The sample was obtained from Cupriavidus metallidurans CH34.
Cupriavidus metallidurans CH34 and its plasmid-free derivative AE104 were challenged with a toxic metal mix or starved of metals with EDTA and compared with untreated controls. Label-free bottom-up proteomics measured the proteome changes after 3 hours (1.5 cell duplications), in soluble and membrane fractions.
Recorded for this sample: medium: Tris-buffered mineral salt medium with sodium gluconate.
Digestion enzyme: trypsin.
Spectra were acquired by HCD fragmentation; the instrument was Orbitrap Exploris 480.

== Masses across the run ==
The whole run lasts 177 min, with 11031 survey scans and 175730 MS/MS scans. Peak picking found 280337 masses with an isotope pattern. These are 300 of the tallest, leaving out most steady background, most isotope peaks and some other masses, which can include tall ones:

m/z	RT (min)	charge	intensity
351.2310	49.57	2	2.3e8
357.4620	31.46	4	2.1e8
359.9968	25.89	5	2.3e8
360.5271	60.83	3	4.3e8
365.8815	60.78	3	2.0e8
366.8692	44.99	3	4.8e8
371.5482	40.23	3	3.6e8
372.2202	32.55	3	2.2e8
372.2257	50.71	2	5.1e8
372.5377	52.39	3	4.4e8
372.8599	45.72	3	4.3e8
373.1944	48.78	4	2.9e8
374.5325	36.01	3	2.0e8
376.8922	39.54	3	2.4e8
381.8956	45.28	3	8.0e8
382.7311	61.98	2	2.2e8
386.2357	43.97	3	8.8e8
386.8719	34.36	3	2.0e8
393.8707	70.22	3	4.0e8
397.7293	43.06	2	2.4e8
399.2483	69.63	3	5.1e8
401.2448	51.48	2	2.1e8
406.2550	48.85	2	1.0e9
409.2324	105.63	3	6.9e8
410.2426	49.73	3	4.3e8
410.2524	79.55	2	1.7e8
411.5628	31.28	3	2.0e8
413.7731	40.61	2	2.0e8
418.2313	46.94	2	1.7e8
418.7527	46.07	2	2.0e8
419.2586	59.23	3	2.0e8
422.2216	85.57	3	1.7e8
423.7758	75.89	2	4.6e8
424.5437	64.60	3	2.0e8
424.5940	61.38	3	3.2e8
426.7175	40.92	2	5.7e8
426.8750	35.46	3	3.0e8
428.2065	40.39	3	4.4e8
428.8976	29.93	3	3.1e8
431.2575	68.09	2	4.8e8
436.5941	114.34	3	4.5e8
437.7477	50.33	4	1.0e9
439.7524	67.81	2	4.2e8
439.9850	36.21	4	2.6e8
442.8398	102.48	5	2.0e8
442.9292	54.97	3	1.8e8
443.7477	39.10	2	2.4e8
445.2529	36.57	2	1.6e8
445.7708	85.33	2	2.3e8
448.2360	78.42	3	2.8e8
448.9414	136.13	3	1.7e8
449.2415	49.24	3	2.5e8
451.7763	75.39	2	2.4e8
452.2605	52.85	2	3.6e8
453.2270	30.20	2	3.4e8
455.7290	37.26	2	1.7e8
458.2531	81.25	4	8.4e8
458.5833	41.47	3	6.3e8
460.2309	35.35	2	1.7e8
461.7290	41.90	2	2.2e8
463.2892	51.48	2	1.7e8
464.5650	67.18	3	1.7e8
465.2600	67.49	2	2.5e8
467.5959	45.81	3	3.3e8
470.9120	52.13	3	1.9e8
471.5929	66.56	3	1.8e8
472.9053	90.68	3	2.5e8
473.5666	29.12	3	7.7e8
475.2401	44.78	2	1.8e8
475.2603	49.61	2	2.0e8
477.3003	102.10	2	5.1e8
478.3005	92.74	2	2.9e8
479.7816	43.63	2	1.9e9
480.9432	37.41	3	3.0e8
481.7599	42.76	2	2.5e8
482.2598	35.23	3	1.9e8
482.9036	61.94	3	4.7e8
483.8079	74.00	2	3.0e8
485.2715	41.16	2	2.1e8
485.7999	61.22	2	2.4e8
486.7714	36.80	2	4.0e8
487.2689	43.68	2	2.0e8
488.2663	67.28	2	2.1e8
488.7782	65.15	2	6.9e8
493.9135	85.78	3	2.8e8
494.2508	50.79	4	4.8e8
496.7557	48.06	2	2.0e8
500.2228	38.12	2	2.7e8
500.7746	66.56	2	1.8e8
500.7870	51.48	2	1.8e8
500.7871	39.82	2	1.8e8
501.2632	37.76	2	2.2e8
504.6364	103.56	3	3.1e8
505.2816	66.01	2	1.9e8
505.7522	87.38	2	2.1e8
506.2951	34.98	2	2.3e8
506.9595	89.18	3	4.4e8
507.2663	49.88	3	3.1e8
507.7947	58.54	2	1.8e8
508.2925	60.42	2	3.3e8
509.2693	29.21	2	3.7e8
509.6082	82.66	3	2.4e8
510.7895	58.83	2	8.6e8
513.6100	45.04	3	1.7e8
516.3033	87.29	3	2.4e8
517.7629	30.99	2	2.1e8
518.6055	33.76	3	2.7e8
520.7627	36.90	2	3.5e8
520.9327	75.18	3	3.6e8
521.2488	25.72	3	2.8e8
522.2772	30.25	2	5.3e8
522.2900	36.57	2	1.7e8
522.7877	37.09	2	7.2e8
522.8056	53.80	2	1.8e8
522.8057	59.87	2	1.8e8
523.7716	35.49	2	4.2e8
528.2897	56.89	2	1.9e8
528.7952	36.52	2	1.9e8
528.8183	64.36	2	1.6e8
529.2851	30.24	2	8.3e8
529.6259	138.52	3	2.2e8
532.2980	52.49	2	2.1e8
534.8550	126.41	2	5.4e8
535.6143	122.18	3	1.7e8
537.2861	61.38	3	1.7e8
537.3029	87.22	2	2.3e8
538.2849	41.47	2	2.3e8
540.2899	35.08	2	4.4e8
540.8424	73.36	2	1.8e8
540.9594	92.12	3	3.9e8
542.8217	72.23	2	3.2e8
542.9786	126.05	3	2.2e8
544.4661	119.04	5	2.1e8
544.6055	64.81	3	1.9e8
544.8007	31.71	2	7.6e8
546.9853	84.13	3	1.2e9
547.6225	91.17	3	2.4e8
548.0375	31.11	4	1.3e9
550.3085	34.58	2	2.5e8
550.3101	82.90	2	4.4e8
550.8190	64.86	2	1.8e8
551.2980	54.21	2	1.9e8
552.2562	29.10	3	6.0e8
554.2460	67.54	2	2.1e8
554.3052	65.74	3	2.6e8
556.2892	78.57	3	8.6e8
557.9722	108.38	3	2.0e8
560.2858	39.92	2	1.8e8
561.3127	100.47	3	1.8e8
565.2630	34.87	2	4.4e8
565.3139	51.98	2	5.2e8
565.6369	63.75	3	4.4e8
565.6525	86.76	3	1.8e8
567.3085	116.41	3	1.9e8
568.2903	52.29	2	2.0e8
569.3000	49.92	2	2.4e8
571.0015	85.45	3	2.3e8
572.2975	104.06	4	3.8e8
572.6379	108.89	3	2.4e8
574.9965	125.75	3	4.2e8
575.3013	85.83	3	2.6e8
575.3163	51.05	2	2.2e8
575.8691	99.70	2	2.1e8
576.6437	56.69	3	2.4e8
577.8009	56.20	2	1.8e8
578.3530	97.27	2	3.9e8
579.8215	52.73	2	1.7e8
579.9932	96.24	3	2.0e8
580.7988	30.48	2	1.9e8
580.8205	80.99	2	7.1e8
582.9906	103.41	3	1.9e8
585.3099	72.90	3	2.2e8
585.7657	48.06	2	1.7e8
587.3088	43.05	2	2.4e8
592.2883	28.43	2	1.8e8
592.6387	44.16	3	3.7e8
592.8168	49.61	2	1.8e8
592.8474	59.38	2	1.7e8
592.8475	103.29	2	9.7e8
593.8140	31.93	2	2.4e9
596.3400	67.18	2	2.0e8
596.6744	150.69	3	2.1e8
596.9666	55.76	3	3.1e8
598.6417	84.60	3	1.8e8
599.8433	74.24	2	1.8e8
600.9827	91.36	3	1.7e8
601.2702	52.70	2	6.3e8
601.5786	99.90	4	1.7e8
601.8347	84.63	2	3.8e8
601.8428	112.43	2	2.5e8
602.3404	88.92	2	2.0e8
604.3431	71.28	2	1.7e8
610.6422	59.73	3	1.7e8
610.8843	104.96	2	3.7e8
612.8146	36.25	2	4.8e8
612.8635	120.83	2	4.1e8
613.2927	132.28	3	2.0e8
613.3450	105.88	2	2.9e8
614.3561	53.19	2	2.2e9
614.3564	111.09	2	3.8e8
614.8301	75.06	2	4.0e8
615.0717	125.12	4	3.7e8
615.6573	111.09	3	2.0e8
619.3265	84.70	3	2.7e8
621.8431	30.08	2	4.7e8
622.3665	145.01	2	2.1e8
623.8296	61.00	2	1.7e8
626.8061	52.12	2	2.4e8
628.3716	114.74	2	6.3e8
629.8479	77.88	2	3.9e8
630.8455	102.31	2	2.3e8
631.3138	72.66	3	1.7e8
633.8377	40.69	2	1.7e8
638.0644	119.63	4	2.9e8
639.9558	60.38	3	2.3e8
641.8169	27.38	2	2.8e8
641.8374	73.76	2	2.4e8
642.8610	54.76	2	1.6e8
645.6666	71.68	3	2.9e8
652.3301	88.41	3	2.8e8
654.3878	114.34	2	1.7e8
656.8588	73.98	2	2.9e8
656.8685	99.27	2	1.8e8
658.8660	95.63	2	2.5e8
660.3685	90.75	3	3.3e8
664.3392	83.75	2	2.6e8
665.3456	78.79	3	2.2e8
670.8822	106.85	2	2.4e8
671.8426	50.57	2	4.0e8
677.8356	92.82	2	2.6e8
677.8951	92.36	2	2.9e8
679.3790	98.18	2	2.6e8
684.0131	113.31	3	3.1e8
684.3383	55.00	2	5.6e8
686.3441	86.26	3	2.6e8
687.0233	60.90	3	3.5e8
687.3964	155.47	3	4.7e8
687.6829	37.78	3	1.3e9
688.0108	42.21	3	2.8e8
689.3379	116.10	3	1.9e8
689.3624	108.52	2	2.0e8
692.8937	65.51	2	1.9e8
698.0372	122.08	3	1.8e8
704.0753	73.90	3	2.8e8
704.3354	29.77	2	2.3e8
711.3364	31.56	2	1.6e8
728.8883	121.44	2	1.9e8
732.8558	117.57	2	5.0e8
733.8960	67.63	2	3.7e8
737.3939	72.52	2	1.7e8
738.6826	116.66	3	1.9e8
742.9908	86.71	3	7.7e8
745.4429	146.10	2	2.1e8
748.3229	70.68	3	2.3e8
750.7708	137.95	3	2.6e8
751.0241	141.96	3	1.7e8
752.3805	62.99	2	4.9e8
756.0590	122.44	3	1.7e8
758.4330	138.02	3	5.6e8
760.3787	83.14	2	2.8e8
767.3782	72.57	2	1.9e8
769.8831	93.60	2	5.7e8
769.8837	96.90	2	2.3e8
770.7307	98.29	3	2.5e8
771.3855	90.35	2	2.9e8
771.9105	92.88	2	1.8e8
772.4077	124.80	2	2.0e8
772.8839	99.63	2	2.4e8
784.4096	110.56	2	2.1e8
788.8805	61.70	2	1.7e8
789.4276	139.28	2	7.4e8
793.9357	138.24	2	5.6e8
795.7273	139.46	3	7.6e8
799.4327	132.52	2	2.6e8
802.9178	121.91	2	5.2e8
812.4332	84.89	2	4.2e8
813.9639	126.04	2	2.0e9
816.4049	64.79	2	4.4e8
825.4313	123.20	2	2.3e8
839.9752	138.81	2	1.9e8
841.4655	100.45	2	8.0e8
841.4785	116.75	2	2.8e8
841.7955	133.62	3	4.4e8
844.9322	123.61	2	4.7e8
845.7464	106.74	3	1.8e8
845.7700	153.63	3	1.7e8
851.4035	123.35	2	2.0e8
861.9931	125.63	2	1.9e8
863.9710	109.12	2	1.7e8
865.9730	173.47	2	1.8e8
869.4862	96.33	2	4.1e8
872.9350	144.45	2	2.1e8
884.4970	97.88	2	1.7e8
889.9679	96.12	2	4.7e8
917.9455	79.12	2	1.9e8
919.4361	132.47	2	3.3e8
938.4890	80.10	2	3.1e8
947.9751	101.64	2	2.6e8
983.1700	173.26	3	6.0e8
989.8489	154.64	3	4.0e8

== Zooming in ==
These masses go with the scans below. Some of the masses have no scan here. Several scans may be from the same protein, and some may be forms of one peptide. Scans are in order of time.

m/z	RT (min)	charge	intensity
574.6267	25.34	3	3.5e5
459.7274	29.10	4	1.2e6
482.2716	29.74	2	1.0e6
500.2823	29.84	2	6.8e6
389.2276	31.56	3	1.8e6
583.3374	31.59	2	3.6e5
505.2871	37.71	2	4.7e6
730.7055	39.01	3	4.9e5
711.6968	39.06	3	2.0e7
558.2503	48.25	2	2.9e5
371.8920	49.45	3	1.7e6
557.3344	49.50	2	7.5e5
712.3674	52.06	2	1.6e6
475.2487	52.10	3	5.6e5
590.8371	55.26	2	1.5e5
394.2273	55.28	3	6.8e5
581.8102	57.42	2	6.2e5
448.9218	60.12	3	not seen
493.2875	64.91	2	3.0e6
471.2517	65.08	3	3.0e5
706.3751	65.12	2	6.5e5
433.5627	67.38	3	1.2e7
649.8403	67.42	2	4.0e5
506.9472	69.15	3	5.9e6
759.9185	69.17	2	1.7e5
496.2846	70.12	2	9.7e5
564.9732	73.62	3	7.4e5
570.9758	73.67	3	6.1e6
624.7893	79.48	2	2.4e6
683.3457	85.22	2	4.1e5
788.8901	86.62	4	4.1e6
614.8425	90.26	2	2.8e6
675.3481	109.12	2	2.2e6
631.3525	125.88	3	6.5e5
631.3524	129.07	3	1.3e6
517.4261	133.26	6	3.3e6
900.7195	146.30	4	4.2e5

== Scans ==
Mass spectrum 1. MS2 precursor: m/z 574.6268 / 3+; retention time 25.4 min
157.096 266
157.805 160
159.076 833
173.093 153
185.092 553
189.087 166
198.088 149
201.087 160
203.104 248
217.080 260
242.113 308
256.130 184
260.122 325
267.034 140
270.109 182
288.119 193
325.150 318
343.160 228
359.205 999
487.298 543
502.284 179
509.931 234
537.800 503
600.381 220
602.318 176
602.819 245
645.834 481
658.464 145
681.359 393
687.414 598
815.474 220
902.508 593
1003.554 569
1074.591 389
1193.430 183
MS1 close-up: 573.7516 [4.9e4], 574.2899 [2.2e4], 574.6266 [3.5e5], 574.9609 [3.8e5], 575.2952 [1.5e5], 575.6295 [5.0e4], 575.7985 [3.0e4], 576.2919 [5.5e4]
Best candidate: SATTASEATSQSIKPSR
Estimated confidence: secure, 99%
Assigned peaks: 157.096 int PS-CO | 159.076 b2 | 173.093 int AT | 185.092 int PS | 189.087 int TS | 201.087 int EA | 203.104 int TT | 217.080 int SE | 242.113 b3-H2O | 260.122 b3 | 270.109 int ASE-H2O | 288.119 int ASE | 343.160 b4-H2O | 359.205 y3 | 487.298 y4 | 502.284 y9²⁺ | 537.800 y10²⁺ | 600.381 y5 | 602.318 y11²⁺ | 602.819 y11²⁺ iso1 | 645.834 y12²⁺ | 681.359 y13²⁺ | 687.414 y6 | 815.474 y7 | 902.508 y8 | 1003.554 y9 | 1074.591 y10

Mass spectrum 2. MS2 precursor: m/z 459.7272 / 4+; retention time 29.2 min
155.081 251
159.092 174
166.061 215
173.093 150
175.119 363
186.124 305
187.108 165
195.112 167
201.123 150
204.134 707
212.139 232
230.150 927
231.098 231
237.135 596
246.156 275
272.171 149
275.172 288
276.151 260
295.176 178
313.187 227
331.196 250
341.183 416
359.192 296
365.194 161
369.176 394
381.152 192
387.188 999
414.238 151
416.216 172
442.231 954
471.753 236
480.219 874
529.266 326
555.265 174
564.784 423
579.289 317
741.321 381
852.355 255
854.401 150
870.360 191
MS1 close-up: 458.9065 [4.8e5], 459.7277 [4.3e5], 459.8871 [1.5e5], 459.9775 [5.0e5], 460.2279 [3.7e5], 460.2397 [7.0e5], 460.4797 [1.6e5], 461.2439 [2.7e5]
Best candidate: VHQDVEADDRPADIAGK
Estimated confidence: secure, 99%
Assigned peaks: 186.124 y2-H2O | 187.108 y2-NH3 | 204.134 y2 | 237.135 b2 | 275.172 y3 | 365.194 b3 | 381.152 int HQD | 414.238 y8²⁺ | 471.753 y9²⁺ | 480.219 b4 | 529.266 y10²⁺ | 564.784 y11²⁺ | 579.289 b5

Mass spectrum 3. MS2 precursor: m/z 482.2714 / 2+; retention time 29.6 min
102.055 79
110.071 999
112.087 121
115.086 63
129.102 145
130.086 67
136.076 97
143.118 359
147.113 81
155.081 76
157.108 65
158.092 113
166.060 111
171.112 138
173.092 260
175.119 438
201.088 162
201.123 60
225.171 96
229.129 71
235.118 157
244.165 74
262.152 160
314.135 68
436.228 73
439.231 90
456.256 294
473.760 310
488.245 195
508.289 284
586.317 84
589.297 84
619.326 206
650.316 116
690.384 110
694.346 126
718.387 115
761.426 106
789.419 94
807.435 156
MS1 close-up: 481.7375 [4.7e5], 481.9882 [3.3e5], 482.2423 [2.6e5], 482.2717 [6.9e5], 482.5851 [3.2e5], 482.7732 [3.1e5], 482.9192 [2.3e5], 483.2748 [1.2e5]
Best candidate: RLADYVAR
Estimated confidence: probable, 95%
Assigned peaks: 112.087 imm. R-NH3 | 136.076 imm. Y | 157.108 y1-H2O | 158.092 y1-NH3 | 175.119 y1 | 229.129 y2-NH3 | 439.231 b4-NH3 | 456.256 b4 | 473.760 precursor-NH3²⁺ | 508.289 y4 | 619.326 b5 | 694.346 y6 | 718.387 b6 | 761.426 a7 | 789.419 b7 | 807.435 y7

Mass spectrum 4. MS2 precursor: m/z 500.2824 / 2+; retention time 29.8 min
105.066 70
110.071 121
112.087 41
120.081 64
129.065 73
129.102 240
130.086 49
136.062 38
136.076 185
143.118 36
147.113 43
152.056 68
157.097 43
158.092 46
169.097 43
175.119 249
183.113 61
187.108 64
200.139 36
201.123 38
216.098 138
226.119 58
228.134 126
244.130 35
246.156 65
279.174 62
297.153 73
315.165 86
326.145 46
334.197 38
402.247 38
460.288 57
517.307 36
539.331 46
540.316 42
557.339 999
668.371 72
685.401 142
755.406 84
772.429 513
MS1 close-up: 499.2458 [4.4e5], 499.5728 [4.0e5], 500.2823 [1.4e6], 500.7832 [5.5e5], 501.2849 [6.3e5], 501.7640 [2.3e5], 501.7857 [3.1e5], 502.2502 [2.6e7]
Best candidate: AGVSQPTIAR
Estimated confidence: secure, 99%
Assigned peaks: 112.087 imm. R-NH3 | 129.065 b2 | 129.102 int GV-CO | 157.097 int GV | 158.092 y1-NH3 | 169.097 int VS-H2O | 175.119 y1 | 187.108 int VS | 200.139 a3 | 216.098 int SQ | 226.119 int QP | 228.134 b3 | 244.130 int GVS | 246.156 y2 | 279.174 y5²⁺ | 297.153 b4-H2O | 315.165 b4 | 334.197 y6-H2O²⁺ | 460.288 y4 | 539.331 y5-H2O | 540.316 y5-NH3 | 557.339 y5 | 668.371 y6-NH3 | 685.401 y6 | 755.406 y7-NH3 | 772.429 y7

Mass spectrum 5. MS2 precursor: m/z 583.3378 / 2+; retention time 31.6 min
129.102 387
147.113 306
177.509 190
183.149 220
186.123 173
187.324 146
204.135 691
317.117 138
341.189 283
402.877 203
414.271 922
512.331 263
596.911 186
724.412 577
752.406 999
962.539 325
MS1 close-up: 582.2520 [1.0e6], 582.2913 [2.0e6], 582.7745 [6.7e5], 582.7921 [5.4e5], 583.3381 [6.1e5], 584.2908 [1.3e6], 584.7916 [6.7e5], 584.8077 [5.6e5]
Best candidate: RIAGADPAPLGK
Estimated confidence: probable, 90%
Assigned peaks: 129.102 y1-H2O | 147.113 y1 | 186.123 y2-H2O | 204.135 y2 | 341.189 b7²⁺ | 414.271 y4 | 724.412 a8 | 752.406 b8 | 962.539 b10

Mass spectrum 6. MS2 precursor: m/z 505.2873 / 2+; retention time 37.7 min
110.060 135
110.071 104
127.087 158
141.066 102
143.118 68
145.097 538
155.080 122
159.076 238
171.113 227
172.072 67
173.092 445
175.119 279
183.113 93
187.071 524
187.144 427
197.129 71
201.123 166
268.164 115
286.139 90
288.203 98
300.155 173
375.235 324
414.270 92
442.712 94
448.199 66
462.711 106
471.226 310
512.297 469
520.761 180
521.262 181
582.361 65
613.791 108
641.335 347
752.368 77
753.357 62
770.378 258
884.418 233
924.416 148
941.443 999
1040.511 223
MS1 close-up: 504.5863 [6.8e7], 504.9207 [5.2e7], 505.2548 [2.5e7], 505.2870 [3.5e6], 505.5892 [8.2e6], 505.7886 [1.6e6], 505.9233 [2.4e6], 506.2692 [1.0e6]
Best candidate: IAGADPAPLGK
Estimated confidence: uncertain, 55%
Also possible: something unlisted [uncertain, 45%]
Assigned peaks: 414.270 y4 | 582.361 y6
Probable co-eluting peptide: ATIGEVGNEEHSLR [z=3] - 173.092 b2 | 175.119 y1 | 288.203 y2 | 375.235 y3 | 512.297 y4 | 641.335 y5 | 770.378 y6 | 884.418 y7 | 941.443 y8 | 1040.511 y9

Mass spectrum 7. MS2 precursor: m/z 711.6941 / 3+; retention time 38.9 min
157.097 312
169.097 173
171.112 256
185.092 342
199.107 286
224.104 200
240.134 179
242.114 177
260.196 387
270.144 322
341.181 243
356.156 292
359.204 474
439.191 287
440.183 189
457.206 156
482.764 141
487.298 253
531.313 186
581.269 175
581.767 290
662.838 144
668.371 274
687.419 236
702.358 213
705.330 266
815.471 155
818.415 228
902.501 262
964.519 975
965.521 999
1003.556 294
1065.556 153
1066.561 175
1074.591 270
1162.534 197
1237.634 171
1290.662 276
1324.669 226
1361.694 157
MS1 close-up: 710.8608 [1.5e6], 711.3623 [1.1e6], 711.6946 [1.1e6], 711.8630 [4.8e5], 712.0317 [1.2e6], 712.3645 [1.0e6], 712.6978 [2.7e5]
Compared with scan 1, the neutral mass is about 411.20 Da heavier. Recurring here: that scan's y3, y4, y6, y7, y8, y9 and y10.
Best candidate: TPAAASATTASEATSQSIKPSR
Estimated confidence: secure, 99%
Assigned peaks: 171.112 a2 | 199.107 b2 | 240.134 int PAA | 270.144 b3 | 341.181 b4 | 359.204 y3 | 487.298 y4 | 687.419 y6 | 815.471 y7 | 902.501 y8 | 1003.556 y9 | 1074.591 y10 | 1290.662 y12 | 1361.694 y13

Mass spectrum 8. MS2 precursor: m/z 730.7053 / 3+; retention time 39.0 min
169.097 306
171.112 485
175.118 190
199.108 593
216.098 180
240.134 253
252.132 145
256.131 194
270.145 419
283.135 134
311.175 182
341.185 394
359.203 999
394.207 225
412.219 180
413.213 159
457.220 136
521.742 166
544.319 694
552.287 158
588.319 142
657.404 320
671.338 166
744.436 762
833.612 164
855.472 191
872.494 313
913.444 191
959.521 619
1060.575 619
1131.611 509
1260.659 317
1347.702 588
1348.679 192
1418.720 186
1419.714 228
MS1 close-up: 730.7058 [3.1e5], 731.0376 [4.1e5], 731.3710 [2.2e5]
Against scan 7, this peptide measures about 57.03 Da heavier. Recurring here: that scan's b2, b3, b4 and y3. Moved by the same mass: that scan's y4 to 544.319, y6 to 744.436, y7 to 872.494, y8 to 959.521, y9 to 1060.575.
Best candidate: TPAAASATTASEATSQSIK(+57.02)PSR
Estimated confidence: probable, 90%
Assigned peaks: 169.097 int PA | 171.112 a2 | 175.118 y1 | 199.108 b2 | 216.098 int SQ | 240.134 int PAA | 252.132 b3-H2O | 270.145 b3 | 341.185 b4 | 359.203 y3 | 394.207 b5-H2O | 412.219 b5 | 544.319 y4 | 657.404 y5 | 671.338 b8 | 744.436 y6 | 855.472 y7-NH3 | 872.494 y7 | 959.521 y8 | 1060.575 y9 | 1131.611 y10 | 1260.659 y11 | 1418.720 y13 | 1419.714 y13 iso1

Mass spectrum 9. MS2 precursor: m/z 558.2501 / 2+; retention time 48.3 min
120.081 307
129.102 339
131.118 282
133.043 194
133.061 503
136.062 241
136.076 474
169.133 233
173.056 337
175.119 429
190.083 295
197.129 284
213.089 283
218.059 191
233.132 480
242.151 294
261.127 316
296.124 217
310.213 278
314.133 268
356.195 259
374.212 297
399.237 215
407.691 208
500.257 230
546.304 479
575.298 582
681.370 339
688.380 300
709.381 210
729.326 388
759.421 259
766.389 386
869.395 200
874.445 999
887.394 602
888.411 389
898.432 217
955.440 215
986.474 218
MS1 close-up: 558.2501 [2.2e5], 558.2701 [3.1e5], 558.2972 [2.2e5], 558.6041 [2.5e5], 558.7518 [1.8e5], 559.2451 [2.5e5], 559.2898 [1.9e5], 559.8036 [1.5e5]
Best candidate: RIEFYGC(+57.02)GN
Estimated confidence: secure, 99%
Assigned peaks: 120.081 imm. F | 133.043 imm. C(cam) | 133.061 y1 | 136.076 imm. Y | 173.056 y2-NH3 | 190.083 y2 | 399.237 b3 | 546.304 b4 | 766.389 b6

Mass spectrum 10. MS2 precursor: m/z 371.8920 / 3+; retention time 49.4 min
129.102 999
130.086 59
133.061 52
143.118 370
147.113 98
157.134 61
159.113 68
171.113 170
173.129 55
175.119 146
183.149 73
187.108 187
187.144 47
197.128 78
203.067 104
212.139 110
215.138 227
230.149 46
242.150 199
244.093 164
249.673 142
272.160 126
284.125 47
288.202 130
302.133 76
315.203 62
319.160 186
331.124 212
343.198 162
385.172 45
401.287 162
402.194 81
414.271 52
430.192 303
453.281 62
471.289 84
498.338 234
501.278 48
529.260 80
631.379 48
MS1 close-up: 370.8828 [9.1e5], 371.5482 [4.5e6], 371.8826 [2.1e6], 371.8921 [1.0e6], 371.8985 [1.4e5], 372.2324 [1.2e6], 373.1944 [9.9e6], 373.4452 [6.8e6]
Best candidate: KSVVSDPLLR
Estimated confidence: secure, 99%
Assigned peaks: 175.119 y1 | 242.150 b5-H2O²⁺ | 249.673 y4²⁺ | 288.202 y2 | 315.203 b3 | 401.287 y3 | 414.271 b4 | 498.338 y4

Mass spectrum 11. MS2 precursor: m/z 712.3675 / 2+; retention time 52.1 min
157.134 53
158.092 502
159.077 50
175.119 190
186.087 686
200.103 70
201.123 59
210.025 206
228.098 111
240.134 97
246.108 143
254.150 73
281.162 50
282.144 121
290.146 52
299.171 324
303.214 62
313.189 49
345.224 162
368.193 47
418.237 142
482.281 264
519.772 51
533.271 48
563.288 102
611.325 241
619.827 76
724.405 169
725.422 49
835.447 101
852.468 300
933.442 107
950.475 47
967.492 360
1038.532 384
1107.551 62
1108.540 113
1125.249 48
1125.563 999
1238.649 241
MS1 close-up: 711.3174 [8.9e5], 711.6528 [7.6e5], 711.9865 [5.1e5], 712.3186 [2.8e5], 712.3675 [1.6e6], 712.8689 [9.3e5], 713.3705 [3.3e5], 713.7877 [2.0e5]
Best candidate: NALSADQIEHGIR
Estimated confidence: secure, 99%
Assigned peaks: 158.092 a2 | 159.077 int SA | 175.119 y1 | 186.087 b2 | 201.123 int LS | 281.162 b3-H2O | 282.144 b3-NH3 | 299.171 b3 | 345.224 y3 | 368.193 b4-H2O | 482.281 y4 | 519.772 y9²⁺ | 563.288 y10²⁺ | 611.325 y5 | 619.827 y11²⁺ | 724.405 y6 | 835.447 y7-NH3 | 852.468 y7 | 950.475 y8-NH3 | 967.492 y8 | 1038.532 y9 | 1107.551 y10-H2O | 1108.540 y10-NH3 | 1125.563 y10 | 1238.649 y11

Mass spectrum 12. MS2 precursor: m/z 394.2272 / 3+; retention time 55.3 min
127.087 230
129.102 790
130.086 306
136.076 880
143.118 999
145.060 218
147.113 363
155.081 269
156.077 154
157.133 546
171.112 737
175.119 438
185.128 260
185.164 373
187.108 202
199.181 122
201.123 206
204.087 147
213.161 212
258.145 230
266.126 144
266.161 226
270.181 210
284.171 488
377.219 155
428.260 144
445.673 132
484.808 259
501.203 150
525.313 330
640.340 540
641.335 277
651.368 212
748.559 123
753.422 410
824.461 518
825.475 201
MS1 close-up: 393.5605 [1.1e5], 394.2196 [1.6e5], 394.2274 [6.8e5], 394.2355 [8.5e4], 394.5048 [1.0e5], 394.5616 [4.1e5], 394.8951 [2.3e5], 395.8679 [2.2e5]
Best candidate: SGIVALDIQHK
Estimated confidence: secure, 99%
Assigned peaks: 129.102 y1-H2O | 130.086 y1-NH3 | 145.060 b2 | 147.113 y1 | 258.145 b3 | 266.161 y2-H2O | 270.181 int GIV | 284.171 y2 | 377.219 y6²⁺ | 525.313 y4 | 640.340 y5 | 753.422 y6 | 824.461 y7

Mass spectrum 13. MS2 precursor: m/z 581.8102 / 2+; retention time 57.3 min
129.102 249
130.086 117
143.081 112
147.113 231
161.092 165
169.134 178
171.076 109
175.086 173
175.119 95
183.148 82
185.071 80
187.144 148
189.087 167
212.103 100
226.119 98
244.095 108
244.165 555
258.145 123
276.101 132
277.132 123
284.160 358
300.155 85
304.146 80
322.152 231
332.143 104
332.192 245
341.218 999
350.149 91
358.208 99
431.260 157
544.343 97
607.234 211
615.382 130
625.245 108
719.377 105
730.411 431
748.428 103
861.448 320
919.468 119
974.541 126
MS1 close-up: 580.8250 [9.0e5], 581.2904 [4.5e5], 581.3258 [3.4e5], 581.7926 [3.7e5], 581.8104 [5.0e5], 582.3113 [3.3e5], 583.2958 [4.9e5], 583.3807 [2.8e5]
Best candidate: no confident match

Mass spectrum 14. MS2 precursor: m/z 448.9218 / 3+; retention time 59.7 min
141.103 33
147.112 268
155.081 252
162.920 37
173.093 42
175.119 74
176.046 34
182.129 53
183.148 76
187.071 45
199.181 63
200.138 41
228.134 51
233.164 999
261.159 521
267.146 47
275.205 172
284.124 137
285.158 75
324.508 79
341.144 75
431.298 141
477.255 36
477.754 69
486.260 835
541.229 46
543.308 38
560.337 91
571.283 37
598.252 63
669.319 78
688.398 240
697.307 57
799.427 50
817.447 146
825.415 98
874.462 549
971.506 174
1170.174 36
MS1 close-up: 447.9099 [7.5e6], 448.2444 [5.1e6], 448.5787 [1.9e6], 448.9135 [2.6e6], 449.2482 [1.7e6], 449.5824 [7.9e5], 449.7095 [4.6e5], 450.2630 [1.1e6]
Best candidate: FLLPGEGAEGVKK
Estimated confidence: secure, 99%
Assigned peaks: 147.112 y1 | 155.081 int PG | 187.071 int GE | 233.164 a2 | 261.159 b2 | 275.205 y2 | 284.124 int PGE | 324.508 y10³⁺ | 341.144 int PGEG | 431.298 y4 | 477.255 y10-H2O²⁺ | 486.260 y10²⁺ | 543.308 y5-NH3 | 560.337 y5 | 688.398 y7 | 799.427 y8-H2O | 817.447 y8 | 874.462 y9 | 971.506 y10

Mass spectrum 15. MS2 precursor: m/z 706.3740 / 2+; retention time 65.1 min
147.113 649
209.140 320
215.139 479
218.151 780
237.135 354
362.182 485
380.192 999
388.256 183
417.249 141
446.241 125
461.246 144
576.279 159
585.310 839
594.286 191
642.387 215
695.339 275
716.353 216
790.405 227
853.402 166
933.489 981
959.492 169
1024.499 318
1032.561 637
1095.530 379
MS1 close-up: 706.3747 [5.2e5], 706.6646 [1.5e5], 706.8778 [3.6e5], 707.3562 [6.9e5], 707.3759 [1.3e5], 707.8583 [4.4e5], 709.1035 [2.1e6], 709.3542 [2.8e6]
Best candidate: EIHVDTLTDAVAK
Estimated confidence: secure, 99%
Assigned peaks: 147.113 y1 | 209.140 int HV-CO | 215.139 a2 | 218.151 y2 | 237.135 int HV | 362.182 b3-H2O | 380.192 b3 | 388.256 y4 | 446.241 b8-H2O²⁺ | 461.246 b4-H2O | 576.279 b5-H2O | 585.310 y11²⁺ | 594.286 b5 | 695.339 b6 | 790.405 b7-H2O | 933.489 y9 | 1024.499 b9 | 1032.561 y10 | 1095.530 b10

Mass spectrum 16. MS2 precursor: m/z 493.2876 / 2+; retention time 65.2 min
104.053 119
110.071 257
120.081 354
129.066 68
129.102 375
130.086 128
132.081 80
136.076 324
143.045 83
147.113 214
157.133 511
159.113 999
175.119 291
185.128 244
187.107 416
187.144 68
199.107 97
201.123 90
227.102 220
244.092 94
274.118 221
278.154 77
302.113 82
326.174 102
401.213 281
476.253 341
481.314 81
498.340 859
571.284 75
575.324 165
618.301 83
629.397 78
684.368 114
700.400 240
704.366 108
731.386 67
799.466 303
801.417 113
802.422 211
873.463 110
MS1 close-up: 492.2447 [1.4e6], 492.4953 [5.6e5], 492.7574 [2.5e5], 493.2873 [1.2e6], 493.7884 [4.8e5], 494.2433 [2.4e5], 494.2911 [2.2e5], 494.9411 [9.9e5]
Compared with scan 10, the neutral mass is about 128.09 Da lighter. The peaks in common include scan 10's y1 and y4. Moved by the same mass: that scan's b3 to 187.107 (b2 here).
Best candidate: SVVSDPLLR
Estimated confidence: favoured, 75%
Also possible: something unlisted [outside chance, 25%]
Assigned peaks: 159.113 a2 | 175.119 y1 | 187.107 b2 | 481.314 y4-NH3 | 498.340 y4 | 700.400 y6 | 799.466 y7

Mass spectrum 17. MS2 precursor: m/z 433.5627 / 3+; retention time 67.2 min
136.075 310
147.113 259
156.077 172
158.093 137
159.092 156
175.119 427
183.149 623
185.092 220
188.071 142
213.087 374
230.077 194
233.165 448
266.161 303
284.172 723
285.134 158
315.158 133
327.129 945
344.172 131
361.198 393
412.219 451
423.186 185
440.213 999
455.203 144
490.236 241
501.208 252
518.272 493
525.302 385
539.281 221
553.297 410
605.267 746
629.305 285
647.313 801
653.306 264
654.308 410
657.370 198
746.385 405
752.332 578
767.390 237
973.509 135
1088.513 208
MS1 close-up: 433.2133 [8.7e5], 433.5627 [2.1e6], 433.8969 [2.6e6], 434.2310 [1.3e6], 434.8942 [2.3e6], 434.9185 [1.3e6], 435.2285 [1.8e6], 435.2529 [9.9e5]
Best candidate: LPDNLVESFHK
Estimated confidence: secure, 99%
Assigned peaks: 147.113 y1 | 183.149 a2 | 266.161 y2-H2O | 284.172 y2 | 315.158 y5-H2O²⁺ | 327.129 int PDN | 412.219 a4 | 423.186 b4-NH3 | 440.213 b4 | 501.208 int ESFH | 518.272 y4 | 525.302 a5 | 539.281 int PDNLV | 553.297 b5 | 629.305 y5-H2O | 647.313 y5 | 746.385 y6 | 973.509 y8

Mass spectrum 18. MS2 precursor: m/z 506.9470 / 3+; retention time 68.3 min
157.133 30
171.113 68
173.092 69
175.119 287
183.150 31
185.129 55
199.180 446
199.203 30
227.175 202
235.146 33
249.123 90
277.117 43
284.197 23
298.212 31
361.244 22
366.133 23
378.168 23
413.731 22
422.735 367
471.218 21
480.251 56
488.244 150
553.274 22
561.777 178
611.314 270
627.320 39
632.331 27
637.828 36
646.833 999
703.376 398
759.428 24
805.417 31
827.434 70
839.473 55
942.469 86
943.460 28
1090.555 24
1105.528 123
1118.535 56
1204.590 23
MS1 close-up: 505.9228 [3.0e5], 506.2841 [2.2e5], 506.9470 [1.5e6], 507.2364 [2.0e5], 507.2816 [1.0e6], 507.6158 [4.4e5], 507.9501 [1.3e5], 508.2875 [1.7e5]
Best candidate: ILAVYDSLRPSER
Estimated confidence: secure, 99%
Assigned peaks: 157.133 int LA-CO | 171.113 int AV | 175.119 y1 | 185.129 int LA | 199.180 a2 | 227.175 b2 | 284.197 int LAV | 298.212 b3 | 378.168 int VYD | 413.731 y7-H2O²⁺ | 422.735 y7²⁺ | 471.218 y4-NH3 | 480.251 y8²⁺ | 488.244 y4 | 561.777 y9²⁺ | 611.314 y10²⁺ | 627.320 y5-NH3 | 637.828 y11-H2O²⁺ | 646.833 y11²⁺ | 703.376 y12²⁺ | 827.434 y7-NH3 | 942.469 y8-NH3 | 1105.528 y9-NH3 | 1204.590 y10-NH3

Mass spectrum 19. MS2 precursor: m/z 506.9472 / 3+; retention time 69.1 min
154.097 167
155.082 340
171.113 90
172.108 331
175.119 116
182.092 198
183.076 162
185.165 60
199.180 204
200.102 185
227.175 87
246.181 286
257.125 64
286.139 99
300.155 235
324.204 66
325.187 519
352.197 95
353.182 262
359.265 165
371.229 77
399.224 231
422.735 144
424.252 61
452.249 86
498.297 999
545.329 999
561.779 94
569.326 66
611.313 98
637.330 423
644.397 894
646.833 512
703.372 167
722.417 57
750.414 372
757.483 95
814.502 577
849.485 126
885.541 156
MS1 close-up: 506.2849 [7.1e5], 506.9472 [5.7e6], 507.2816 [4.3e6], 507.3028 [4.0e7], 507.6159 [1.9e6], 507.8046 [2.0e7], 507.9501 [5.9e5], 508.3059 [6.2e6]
Same precursor as scan 18. The peaks in common include scan 18's b2, y1, y7²⁺, y9²⁺, y10²⁺, y11²⁺ and y12²⁺.
Best candidate: ILAVYDSLRPSER
Estimated confidence: probable, 90%
Assigned peaks: 175.119 y1 | 199.180 a2 | 227.175 b2 | 422.735 y7²⁺ | 561.779 y9²⁺ | 611.313 y10²⁺ | 646.833 y11²⁺ | 703.372 y12²⁺
Probable co-eluting peptide: QAGLVGELVK [z=2] - 200.102 b2 | 246.181 y2 | 257.125 b3 | 359.265 y3 | 545.329 y5 | 644.397 y6 | 757.483 y7 | 814.502 y8 | 885.541 y9

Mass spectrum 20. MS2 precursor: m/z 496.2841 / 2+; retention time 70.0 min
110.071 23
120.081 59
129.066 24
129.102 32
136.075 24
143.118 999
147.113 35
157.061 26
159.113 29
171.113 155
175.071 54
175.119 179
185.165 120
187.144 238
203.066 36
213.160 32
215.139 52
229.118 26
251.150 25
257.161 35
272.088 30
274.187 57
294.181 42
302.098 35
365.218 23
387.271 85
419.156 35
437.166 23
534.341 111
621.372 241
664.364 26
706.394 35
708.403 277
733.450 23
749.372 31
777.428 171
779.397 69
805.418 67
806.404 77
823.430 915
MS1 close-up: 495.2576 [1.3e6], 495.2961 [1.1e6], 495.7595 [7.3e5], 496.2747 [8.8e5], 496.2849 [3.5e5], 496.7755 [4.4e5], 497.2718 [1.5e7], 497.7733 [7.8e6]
Best candidate: TIATLMSVR
Estimated confidence: secure, 98%
Assigned peaks: 175.119 y1 | 187.144 a2 | 215.139 b2 | 257.161 y2-NH3 | 274.187 y2 | 706.394 y6 | 777.428 y7

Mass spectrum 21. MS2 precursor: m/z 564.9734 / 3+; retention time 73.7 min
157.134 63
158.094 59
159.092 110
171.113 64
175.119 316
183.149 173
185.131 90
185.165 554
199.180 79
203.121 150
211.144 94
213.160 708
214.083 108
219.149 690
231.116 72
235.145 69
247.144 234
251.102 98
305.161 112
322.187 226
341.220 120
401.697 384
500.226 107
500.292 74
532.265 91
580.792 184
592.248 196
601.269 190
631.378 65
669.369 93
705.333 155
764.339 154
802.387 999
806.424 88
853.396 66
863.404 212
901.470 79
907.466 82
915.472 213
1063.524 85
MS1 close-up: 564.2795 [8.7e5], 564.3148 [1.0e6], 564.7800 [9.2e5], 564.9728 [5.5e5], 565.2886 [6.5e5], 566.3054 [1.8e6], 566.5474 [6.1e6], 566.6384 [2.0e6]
Best candidate: SSGASVLALTHS(-18.01)GSPLAR
Estimated confidence: outside chance, 20%
Also possible: SSGASVLALTHSGS(-18.01)PLAR [outside chance, 20%]; something unlisted [uncertain, 60%]
Same sequence; the site is what is uncertain.
Assigned peaks under the best match: 158.094 y1-NH3 | 175.119 y1 | 214.083 b3-H2O | 669.369 y7 | 806.424 y8 | 907.466 y9

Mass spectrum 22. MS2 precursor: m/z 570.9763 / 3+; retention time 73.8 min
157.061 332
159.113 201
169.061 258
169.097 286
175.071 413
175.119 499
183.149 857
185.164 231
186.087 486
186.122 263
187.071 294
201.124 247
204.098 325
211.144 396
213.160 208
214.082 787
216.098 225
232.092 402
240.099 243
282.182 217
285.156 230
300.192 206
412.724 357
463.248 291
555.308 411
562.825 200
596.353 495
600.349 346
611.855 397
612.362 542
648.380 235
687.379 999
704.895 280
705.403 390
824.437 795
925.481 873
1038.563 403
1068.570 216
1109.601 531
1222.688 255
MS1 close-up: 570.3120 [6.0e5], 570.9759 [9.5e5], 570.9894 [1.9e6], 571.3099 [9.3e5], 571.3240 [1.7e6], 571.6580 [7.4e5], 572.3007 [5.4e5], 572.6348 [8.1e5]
Best candidate: SSGASVLALTHSGSPLAR
Estimated confidence: secure, 99%
Assigned peaks: 157.061 b2-H2O | 175.071 b2 | 175.119 y1 | 183.149 int PL-CO | 185.164 int VL-CO | 204.098 a3 | 211.144 int PL | 213.160 int VL | 214.082 b3-H2O | 216.098 int SGA | 232.092 b3 | 282.182 int PLA | 300.192 int SVL | 412.724 y8²⁺ | 463.248 y9²⁺ | 555.308 y11²⁺ | 600.349 y6 | 611.855 y12²⁺ | 687.379 y7 | 704.895 y14²⁺ | 705.403 y14²⁺ iso1 | 824.437 y8 | 925.481 y9 | 1038.563 y10 | 1109.601 y11 | 1222.688 y12

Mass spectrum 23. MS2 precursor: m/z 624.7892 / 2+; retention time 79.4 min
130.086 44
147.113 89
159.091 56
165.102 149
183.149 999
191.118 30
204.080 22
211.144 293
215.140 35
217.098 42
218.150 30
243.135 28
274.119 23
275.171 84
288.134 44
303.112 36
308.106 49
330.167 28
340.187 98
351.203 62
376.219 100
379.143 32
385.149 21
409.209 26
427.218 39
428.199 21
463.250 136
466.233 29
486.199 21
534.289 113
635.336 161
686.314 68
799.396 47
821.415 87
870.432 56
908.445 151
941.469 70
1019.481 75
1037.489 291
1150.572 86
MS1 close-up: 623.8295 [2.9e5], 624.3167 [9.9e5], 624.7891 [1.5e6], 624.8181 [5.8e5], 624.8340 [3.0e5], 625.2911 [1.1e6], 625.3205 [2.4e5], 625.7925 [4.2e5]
Best candidate: FC(+57.02)AALGYDGFK
Estimated confidence: probable, 90%
Assigned peaks: 130.086 y1-NH3 | 147.113 y1 | 308.106 b2 | 351.203 y3 | 379.143 b3 | 466.233 y4 | 686.314 y6 | 799.396 y7 | 870.432 y8 | 941.469 y9

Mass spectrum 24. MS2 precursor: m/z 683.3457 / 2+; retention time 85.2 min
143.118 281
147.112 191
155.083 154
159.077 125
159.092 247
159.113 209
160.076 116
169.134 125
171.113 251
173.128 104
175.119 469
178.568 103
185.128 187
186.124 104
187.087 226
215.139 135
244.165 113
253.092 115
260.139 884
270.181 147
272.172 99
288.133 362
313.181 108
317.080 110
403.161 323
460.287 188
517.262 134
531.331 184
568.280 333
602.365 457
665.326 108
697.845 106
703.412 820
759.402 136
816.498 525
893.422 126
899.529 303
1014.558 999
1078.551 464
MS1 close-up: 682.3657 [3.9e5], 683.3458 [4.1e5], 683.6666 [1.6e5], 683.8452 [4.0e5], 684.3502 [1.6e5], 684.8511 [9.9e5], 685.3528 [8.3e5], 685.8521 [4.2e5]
Best candidate: TWDM(+15.99)LTAATLAR
Estimated confidence: secure, 99%
Assigned peaks: 159.092 imm. W | 175.119 y1 | 185.128 int LA | 215.139 int LT | 260.139 a2 | 288.133 b2 | 403.161 b3 | 460.287 y4 | 531.331 y5 | 602.365 y6 | 703.412 y7 | 816.498 y8 | 899.529 y9-CH4SO | 1014.558 y10-CH4SO | 1078.551 y10

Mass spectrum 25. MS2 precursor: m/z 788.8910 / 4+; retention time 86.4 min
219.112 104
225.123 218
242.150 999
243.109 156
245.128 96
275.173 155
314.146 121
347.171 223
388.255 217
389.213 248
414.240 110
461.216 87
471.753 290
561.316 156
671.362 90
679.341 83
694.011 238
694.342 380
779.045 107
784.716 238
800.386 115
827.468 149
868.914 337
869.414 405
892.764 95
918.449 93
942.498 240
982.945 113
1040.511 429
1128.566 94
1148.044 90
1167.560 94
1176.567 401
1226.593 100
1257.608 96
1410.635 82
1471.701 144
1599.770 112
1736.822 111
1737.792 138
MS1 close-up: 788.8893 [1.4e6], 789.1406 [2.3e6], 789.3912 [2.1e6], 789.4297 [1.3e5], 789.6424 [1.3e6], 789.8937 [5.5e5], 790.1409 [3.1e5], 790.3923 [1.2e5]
Relative to scan 2, the neutral mass is about 1316.66 Da heavier. Shared peaks include that scan's y3, y8²⁺ and y9²⁺.
Best candidate: LQFAQNVGGGTPFVHQDVEADDRPADIAGK
Estimated confidence: secure, 99%
Assigned peaks: 219.112 int FA | 225.123 b2-NH3 | 242.150 b2 | 243.109 int QN | 245.128 int PF | 275.173 y3 | 314.146 int AQN | 347.171 int QFA | 388.255 y4 | 389.213 b3 | 414.240 y8²⁺ | 461.216 int FAQN | 471.753 y9²⁺ | 671.362 y7 | 694.011 y19³⁺ | 694.342 y19³⁺ iso1 | 784.716 y23³⁺ | 800.386 y15²⁺ | 827.468 y8 | 868.914 y16²⁺ | 869.414 y16²⁺ iso1 | 918.449 y17²⁺ | 942.498 y9 | 1040.511 y19²⁺ | 1128.566 y11 | 1148.044 y22²⁺ | 1167.560 y23-H2O²⁺ | 1176.567 y23²⁺ | 1257.608 y12 | 1471.701 y14 | 1599.770 y15 | 1736.822 y16

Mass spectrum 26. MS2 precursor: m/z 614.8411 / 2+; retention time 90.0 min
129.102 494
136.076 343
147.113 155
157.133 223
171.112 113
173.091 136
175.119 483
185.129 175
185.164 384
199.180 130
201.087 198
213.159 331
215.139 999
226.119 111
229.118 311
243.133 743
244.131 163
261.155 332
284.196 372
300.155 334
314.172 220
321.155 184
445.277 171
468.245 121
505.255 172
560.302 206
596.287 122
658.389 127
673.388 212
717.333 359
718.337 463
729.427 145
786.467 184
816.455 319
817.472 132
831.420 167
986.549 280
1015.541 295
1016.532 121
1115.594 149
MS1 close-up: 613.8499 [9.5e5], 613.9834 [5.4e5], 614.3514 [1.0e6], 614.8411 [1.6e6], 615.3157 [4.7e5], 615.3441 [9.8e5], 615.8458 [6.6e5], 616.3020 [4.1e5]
Best candidate: LEAELLDAINK
Estimated confidence: secure, 99%
Assigned peaks: 129.102 y1-H2O | 147.113 y1 | 215.139 a2 | 243.133 b2 | 244.131 y2-NH3 | 261.155 y2 | 300.155 int LDA | 314.172 b3 | 445.277 y4 | 560.302 y5 | 673.388 y6 | 786.467 y7 | 986.549 y9 | 1115.594 y10

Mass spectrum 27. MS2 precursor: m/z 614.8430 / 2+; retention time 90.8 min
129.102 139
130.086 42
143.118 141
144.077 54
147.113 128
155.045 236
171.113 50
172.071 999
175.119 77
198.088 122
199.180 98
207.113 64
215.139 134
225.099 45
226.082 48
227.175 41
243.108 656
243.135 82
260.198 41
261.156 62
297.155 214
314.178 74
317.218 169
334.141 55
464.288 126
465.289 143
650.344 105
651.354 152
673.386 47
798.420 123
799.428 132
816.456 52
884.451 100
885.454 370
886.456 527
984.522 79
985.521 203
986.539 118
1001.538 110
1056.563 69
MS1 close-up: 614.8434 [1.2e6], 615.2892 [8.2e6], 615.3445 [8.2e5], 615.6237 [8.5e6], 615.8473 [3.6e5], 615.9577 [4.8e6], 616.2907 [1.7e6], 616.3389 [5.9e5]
Same precursor as scan 26. Recurring here: scan 26's b2, y1, y2, y6 and y9.
Best candidate: LEAELLDAINK
Estimated confidence: probable, 90%
Assigned peaks: 129.102 y1-H2O | 130.086 y1-NH3 | 147.113 y1 | 215.139 a2 | 243.135 b2 | 261.156 y2 | 673.386 y6 | 986.539 y9
Probable co-eluting peptide: GNAVSFGEFGLK [z=2] - 172.071 b2 | 243.108 b3 | 260.198 y2 | 317.218 y3 | 464.288 y4 | 884.451 y8

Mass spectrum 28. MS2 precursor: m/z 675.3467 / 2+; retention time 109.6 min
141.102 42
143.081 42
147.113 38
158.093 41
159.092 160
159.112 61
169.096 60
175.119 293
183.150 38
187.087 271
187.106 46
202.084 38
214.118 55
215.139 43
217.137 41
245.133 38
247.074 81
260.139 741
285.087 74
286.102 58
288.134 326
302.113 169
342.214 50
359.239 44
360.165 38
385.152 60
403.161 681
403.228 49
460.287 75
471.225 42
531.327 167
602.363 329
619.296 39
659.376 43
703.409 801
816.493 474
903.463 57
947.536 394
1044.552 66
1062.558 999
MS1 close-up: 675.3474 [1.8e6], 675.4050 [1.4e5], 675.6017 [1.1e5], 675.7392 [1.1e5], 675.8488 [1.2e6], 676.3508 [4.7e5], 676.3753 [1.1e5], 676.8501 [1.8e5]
Against scan 24, the neutral mass is about 16.00 Da lighter. The peaks in common include scan 24's b2, b3, y1, y4, y5, y6, y7 and y8. Moved by the same mass: scan 24's y10 to 1062.558.
Best candidate: TWDMLTAATLAR
Estimated confidence: secure, 99%
Assigned peaks: 143.081 int AA | 158.093 y1-NH3 | 159.092 imm. W | 175.119 y1 | 215.139 int LT | 217.137 int ML-CO | 245.133 int ML | 247.074 int DM | 260.139 a2 | 288.134 b2 | 302.113 int WD | 342.214 y3-NH3 | 359.239 y3 | 385.152 b3-H2O | 403.161 b3 | 460.287 y4 | 531.327 y5 | 602.363 y6 | 703.409 y7 | 816.493 y8 | 947.536 y9 | 1044.552 y10-H2O | 1062.558 y10

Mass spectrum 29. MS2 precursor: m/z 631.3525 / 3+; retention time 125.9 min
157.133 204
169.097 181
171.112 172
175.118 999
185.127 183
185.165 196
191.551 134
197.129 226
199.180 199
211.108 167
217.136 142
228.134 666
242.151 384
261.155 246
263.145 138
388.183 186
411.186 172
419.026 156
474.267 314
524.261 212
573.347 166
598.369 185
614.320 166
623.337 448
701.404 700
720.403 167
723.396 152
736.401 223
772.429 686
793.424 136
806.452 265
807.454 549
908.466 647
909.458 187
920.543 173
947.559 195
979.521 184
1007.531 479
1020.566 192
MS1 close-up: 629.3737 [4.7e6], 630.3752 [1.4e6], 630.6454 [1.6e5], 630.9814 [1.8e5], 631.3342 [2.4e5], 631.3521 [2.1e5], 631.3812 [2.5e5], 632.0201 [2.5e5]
Best candidate: IC(+57.02)HLVLGDVLAAGVALDR
Estimated confidence: secure, 99%
Assigned peaks: 157.133 int LA-CO | 171.112 int LG | 175.118 y1 | 185.127 int LA | 228.134 int AGV | 411.186 b3 | 474.267 y4 | 524.261 b4 | 623.337 b5 | 701.404 y7 | 736.401 b15-H2O²⁺ | 772.429 y8 | 793.424 b7 | 908.466 b8 | 1007.531 b9

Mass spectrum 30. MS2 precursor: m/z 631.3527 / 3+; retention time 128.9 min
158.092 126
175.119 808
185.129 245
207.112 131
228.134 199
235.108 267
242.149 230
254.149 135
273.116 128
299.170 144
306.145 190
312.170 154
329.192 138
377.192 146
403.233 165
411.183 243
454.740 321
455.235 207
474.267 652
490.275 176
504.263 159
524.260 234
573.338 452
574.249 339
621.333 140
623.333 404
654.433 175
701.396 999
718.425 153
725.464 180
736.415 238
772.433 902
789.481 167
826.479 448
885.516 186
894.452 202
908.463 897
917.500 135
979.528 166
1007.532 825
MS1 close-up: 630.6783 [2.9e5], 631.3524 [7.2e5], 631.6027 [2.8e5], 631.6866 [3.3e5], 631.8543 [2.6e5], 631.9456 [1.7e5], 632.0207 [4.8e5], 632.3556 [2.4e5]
Same precursor as scan 29, but 3 min later. Shared peaks include scan 29's b4, b5, b8, b9, y1, y4, y7 and y8.
Best candidate: IC(+57.02)HLVLGDVLAAGVALDR
Estimated confidence: secure, 99%
Assigned peaks: 158.092 y1-NH3 | 175.119 y1 | 185.129 int LA | 228.134 int AGV | 273.116 y2-NH3 | 299.170 int AAGV | 312.170 b5²⁺ | 403.233 y3 | 411.183 b3 | 454.740 b8²⁺ | 474.267 y4 | 504.263 b9²⁺ | 524.260 b4 | 573.338 y5 | 623.333 b5 | 701.396 y7 | 736.415 b6 | 772.433 y8 | 885.516 y9 | 908.463 b8 | 1007.532 b9

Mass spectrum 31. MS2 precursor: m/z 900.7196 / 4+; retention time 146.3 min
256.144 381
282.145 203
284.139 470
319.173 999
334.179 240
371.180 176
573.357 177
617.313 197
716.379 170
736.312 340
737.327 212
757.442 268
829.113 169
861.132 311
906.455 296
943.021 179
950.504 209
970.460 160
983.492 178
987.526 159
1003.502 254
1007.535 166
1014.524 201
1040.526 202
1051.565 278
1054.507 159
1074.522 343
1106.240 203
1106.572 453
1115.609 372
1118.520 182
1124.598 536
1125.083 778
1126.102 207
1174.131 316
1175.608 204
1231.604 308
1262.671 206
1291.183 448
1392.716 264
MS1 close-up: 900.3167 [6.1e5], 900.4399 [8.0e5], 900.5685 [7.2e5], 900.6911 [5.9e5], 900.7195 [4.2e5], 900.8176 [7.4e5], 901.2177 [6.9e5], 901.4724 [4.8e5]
Best candidate: no reliable match

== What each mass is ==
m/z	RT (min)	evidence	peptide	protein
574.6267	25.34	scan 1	SATTASEATSQSIKPSR	yebK
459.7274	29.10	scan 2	VHQDVEADDRPADIAGK	yebK
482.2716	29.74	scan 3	RLADYVAR	yebK
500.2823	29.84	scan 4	AGVSQPTIAR	yebK
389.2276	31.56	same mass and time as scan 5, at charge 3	RIAGADPAPLGK	yebK
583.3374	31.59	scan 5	RIAGADPAPLGK	yebK
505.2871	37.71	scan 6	IAGADPAPLGK (uncertain)	yebK, if the peptide is right
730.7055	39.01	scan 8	TPAAASATTASEATSQSIK(+57.02)PSR	yebK
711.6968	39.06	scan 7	TPAAASATTASEATSQSIKPSR	yebK
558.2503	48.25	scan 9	RIEFYGC(+57.02)GN	yebK
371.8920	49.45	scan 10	KSVVSDPLLR	fumA
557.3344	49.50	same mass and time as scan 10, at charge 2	KSVVSDPLLR	fumA
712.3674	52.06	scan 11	NALSADQIEHGIR	yebK
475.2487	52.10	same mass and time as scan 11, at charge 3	NALSADQIEHGIR	yebK
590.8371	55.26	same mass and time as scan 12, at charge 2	SGIVALDIQHK	yebK
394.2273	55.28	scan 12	SGIVALDIQHK	yebK
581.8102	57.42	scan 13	no label	-
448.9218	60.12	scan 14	FLLPGEGAEGVKK	fumA
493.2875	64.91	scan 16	SVVSDPLLR (uncertain)	fumA, if the peptide is right
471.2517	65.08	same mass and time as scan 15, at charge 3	EIHVDTLTDAVAK	fumA
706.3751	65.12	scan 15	EIHVDTLTDAVAK	fumA
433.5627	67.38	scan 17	LPDNLVESFHK	fumA
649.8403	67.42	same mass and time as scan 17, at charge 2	LPDNLVESFHK	fumA
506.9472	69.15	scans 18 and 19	ILAVYDSLRPSER	yebK
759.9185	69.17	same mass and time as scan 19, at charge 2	ILAVYDSLRPSER	yebK
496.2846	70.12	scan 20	TIATLMSVR	yebK
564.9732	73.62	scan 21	SSGASVLALTHS(-18.01)GSPLAR (only a guess)	yebK, if the peptide is right
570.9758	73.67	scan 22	SSGASVLALTHSGSPLAR	yebK
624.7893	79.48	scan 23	FC(+57.02)AALGYDGFK	yebK
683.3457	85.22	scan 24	TWDM(+15.99)LTAATLAR	yebK
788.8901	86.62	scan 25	LQFAQNVGGGTPFVHQDVEADDRPADIAGK	yebK
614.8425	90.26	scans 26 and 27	LEAELLDAINK	fumA
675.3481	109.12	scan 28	TWDMLTAATLAR	yebK
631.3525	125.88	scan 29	IC(+57.02)HLVLGDVLAAGVALDR	yebK
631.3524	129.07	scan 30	IC(+57.02)HLVLGDVLAAGVALDR	yebK
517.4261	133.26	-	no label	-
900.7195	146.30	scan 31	no label	-

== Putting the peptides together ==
- Scans 1, 2, 3, 4, 5, 7, 8, 9, 11, 12, 18, 19, 20, 22, 23, 24, 25, 28, 29 and 30: 16 peptides of Transcriptional regulator, RpiR family (yebK, Q1LPJ6). These scans cover residues 5-25, 42-62, 66-95, 100-121, 128-147, 186-215, 239-256 and 275-308 of its 338 residues. Scans 6 and 21 may belong here too.
- Scans 10, 14, 15, 17, 26 and 27: 5 peptides of Fumarate hydratase (fumA, Q1LBZ5). These scans cover residues 3-15, 24-34, 108-117, 157-169 and 223-233 of its 280 residues. Scan 16 may belong here too.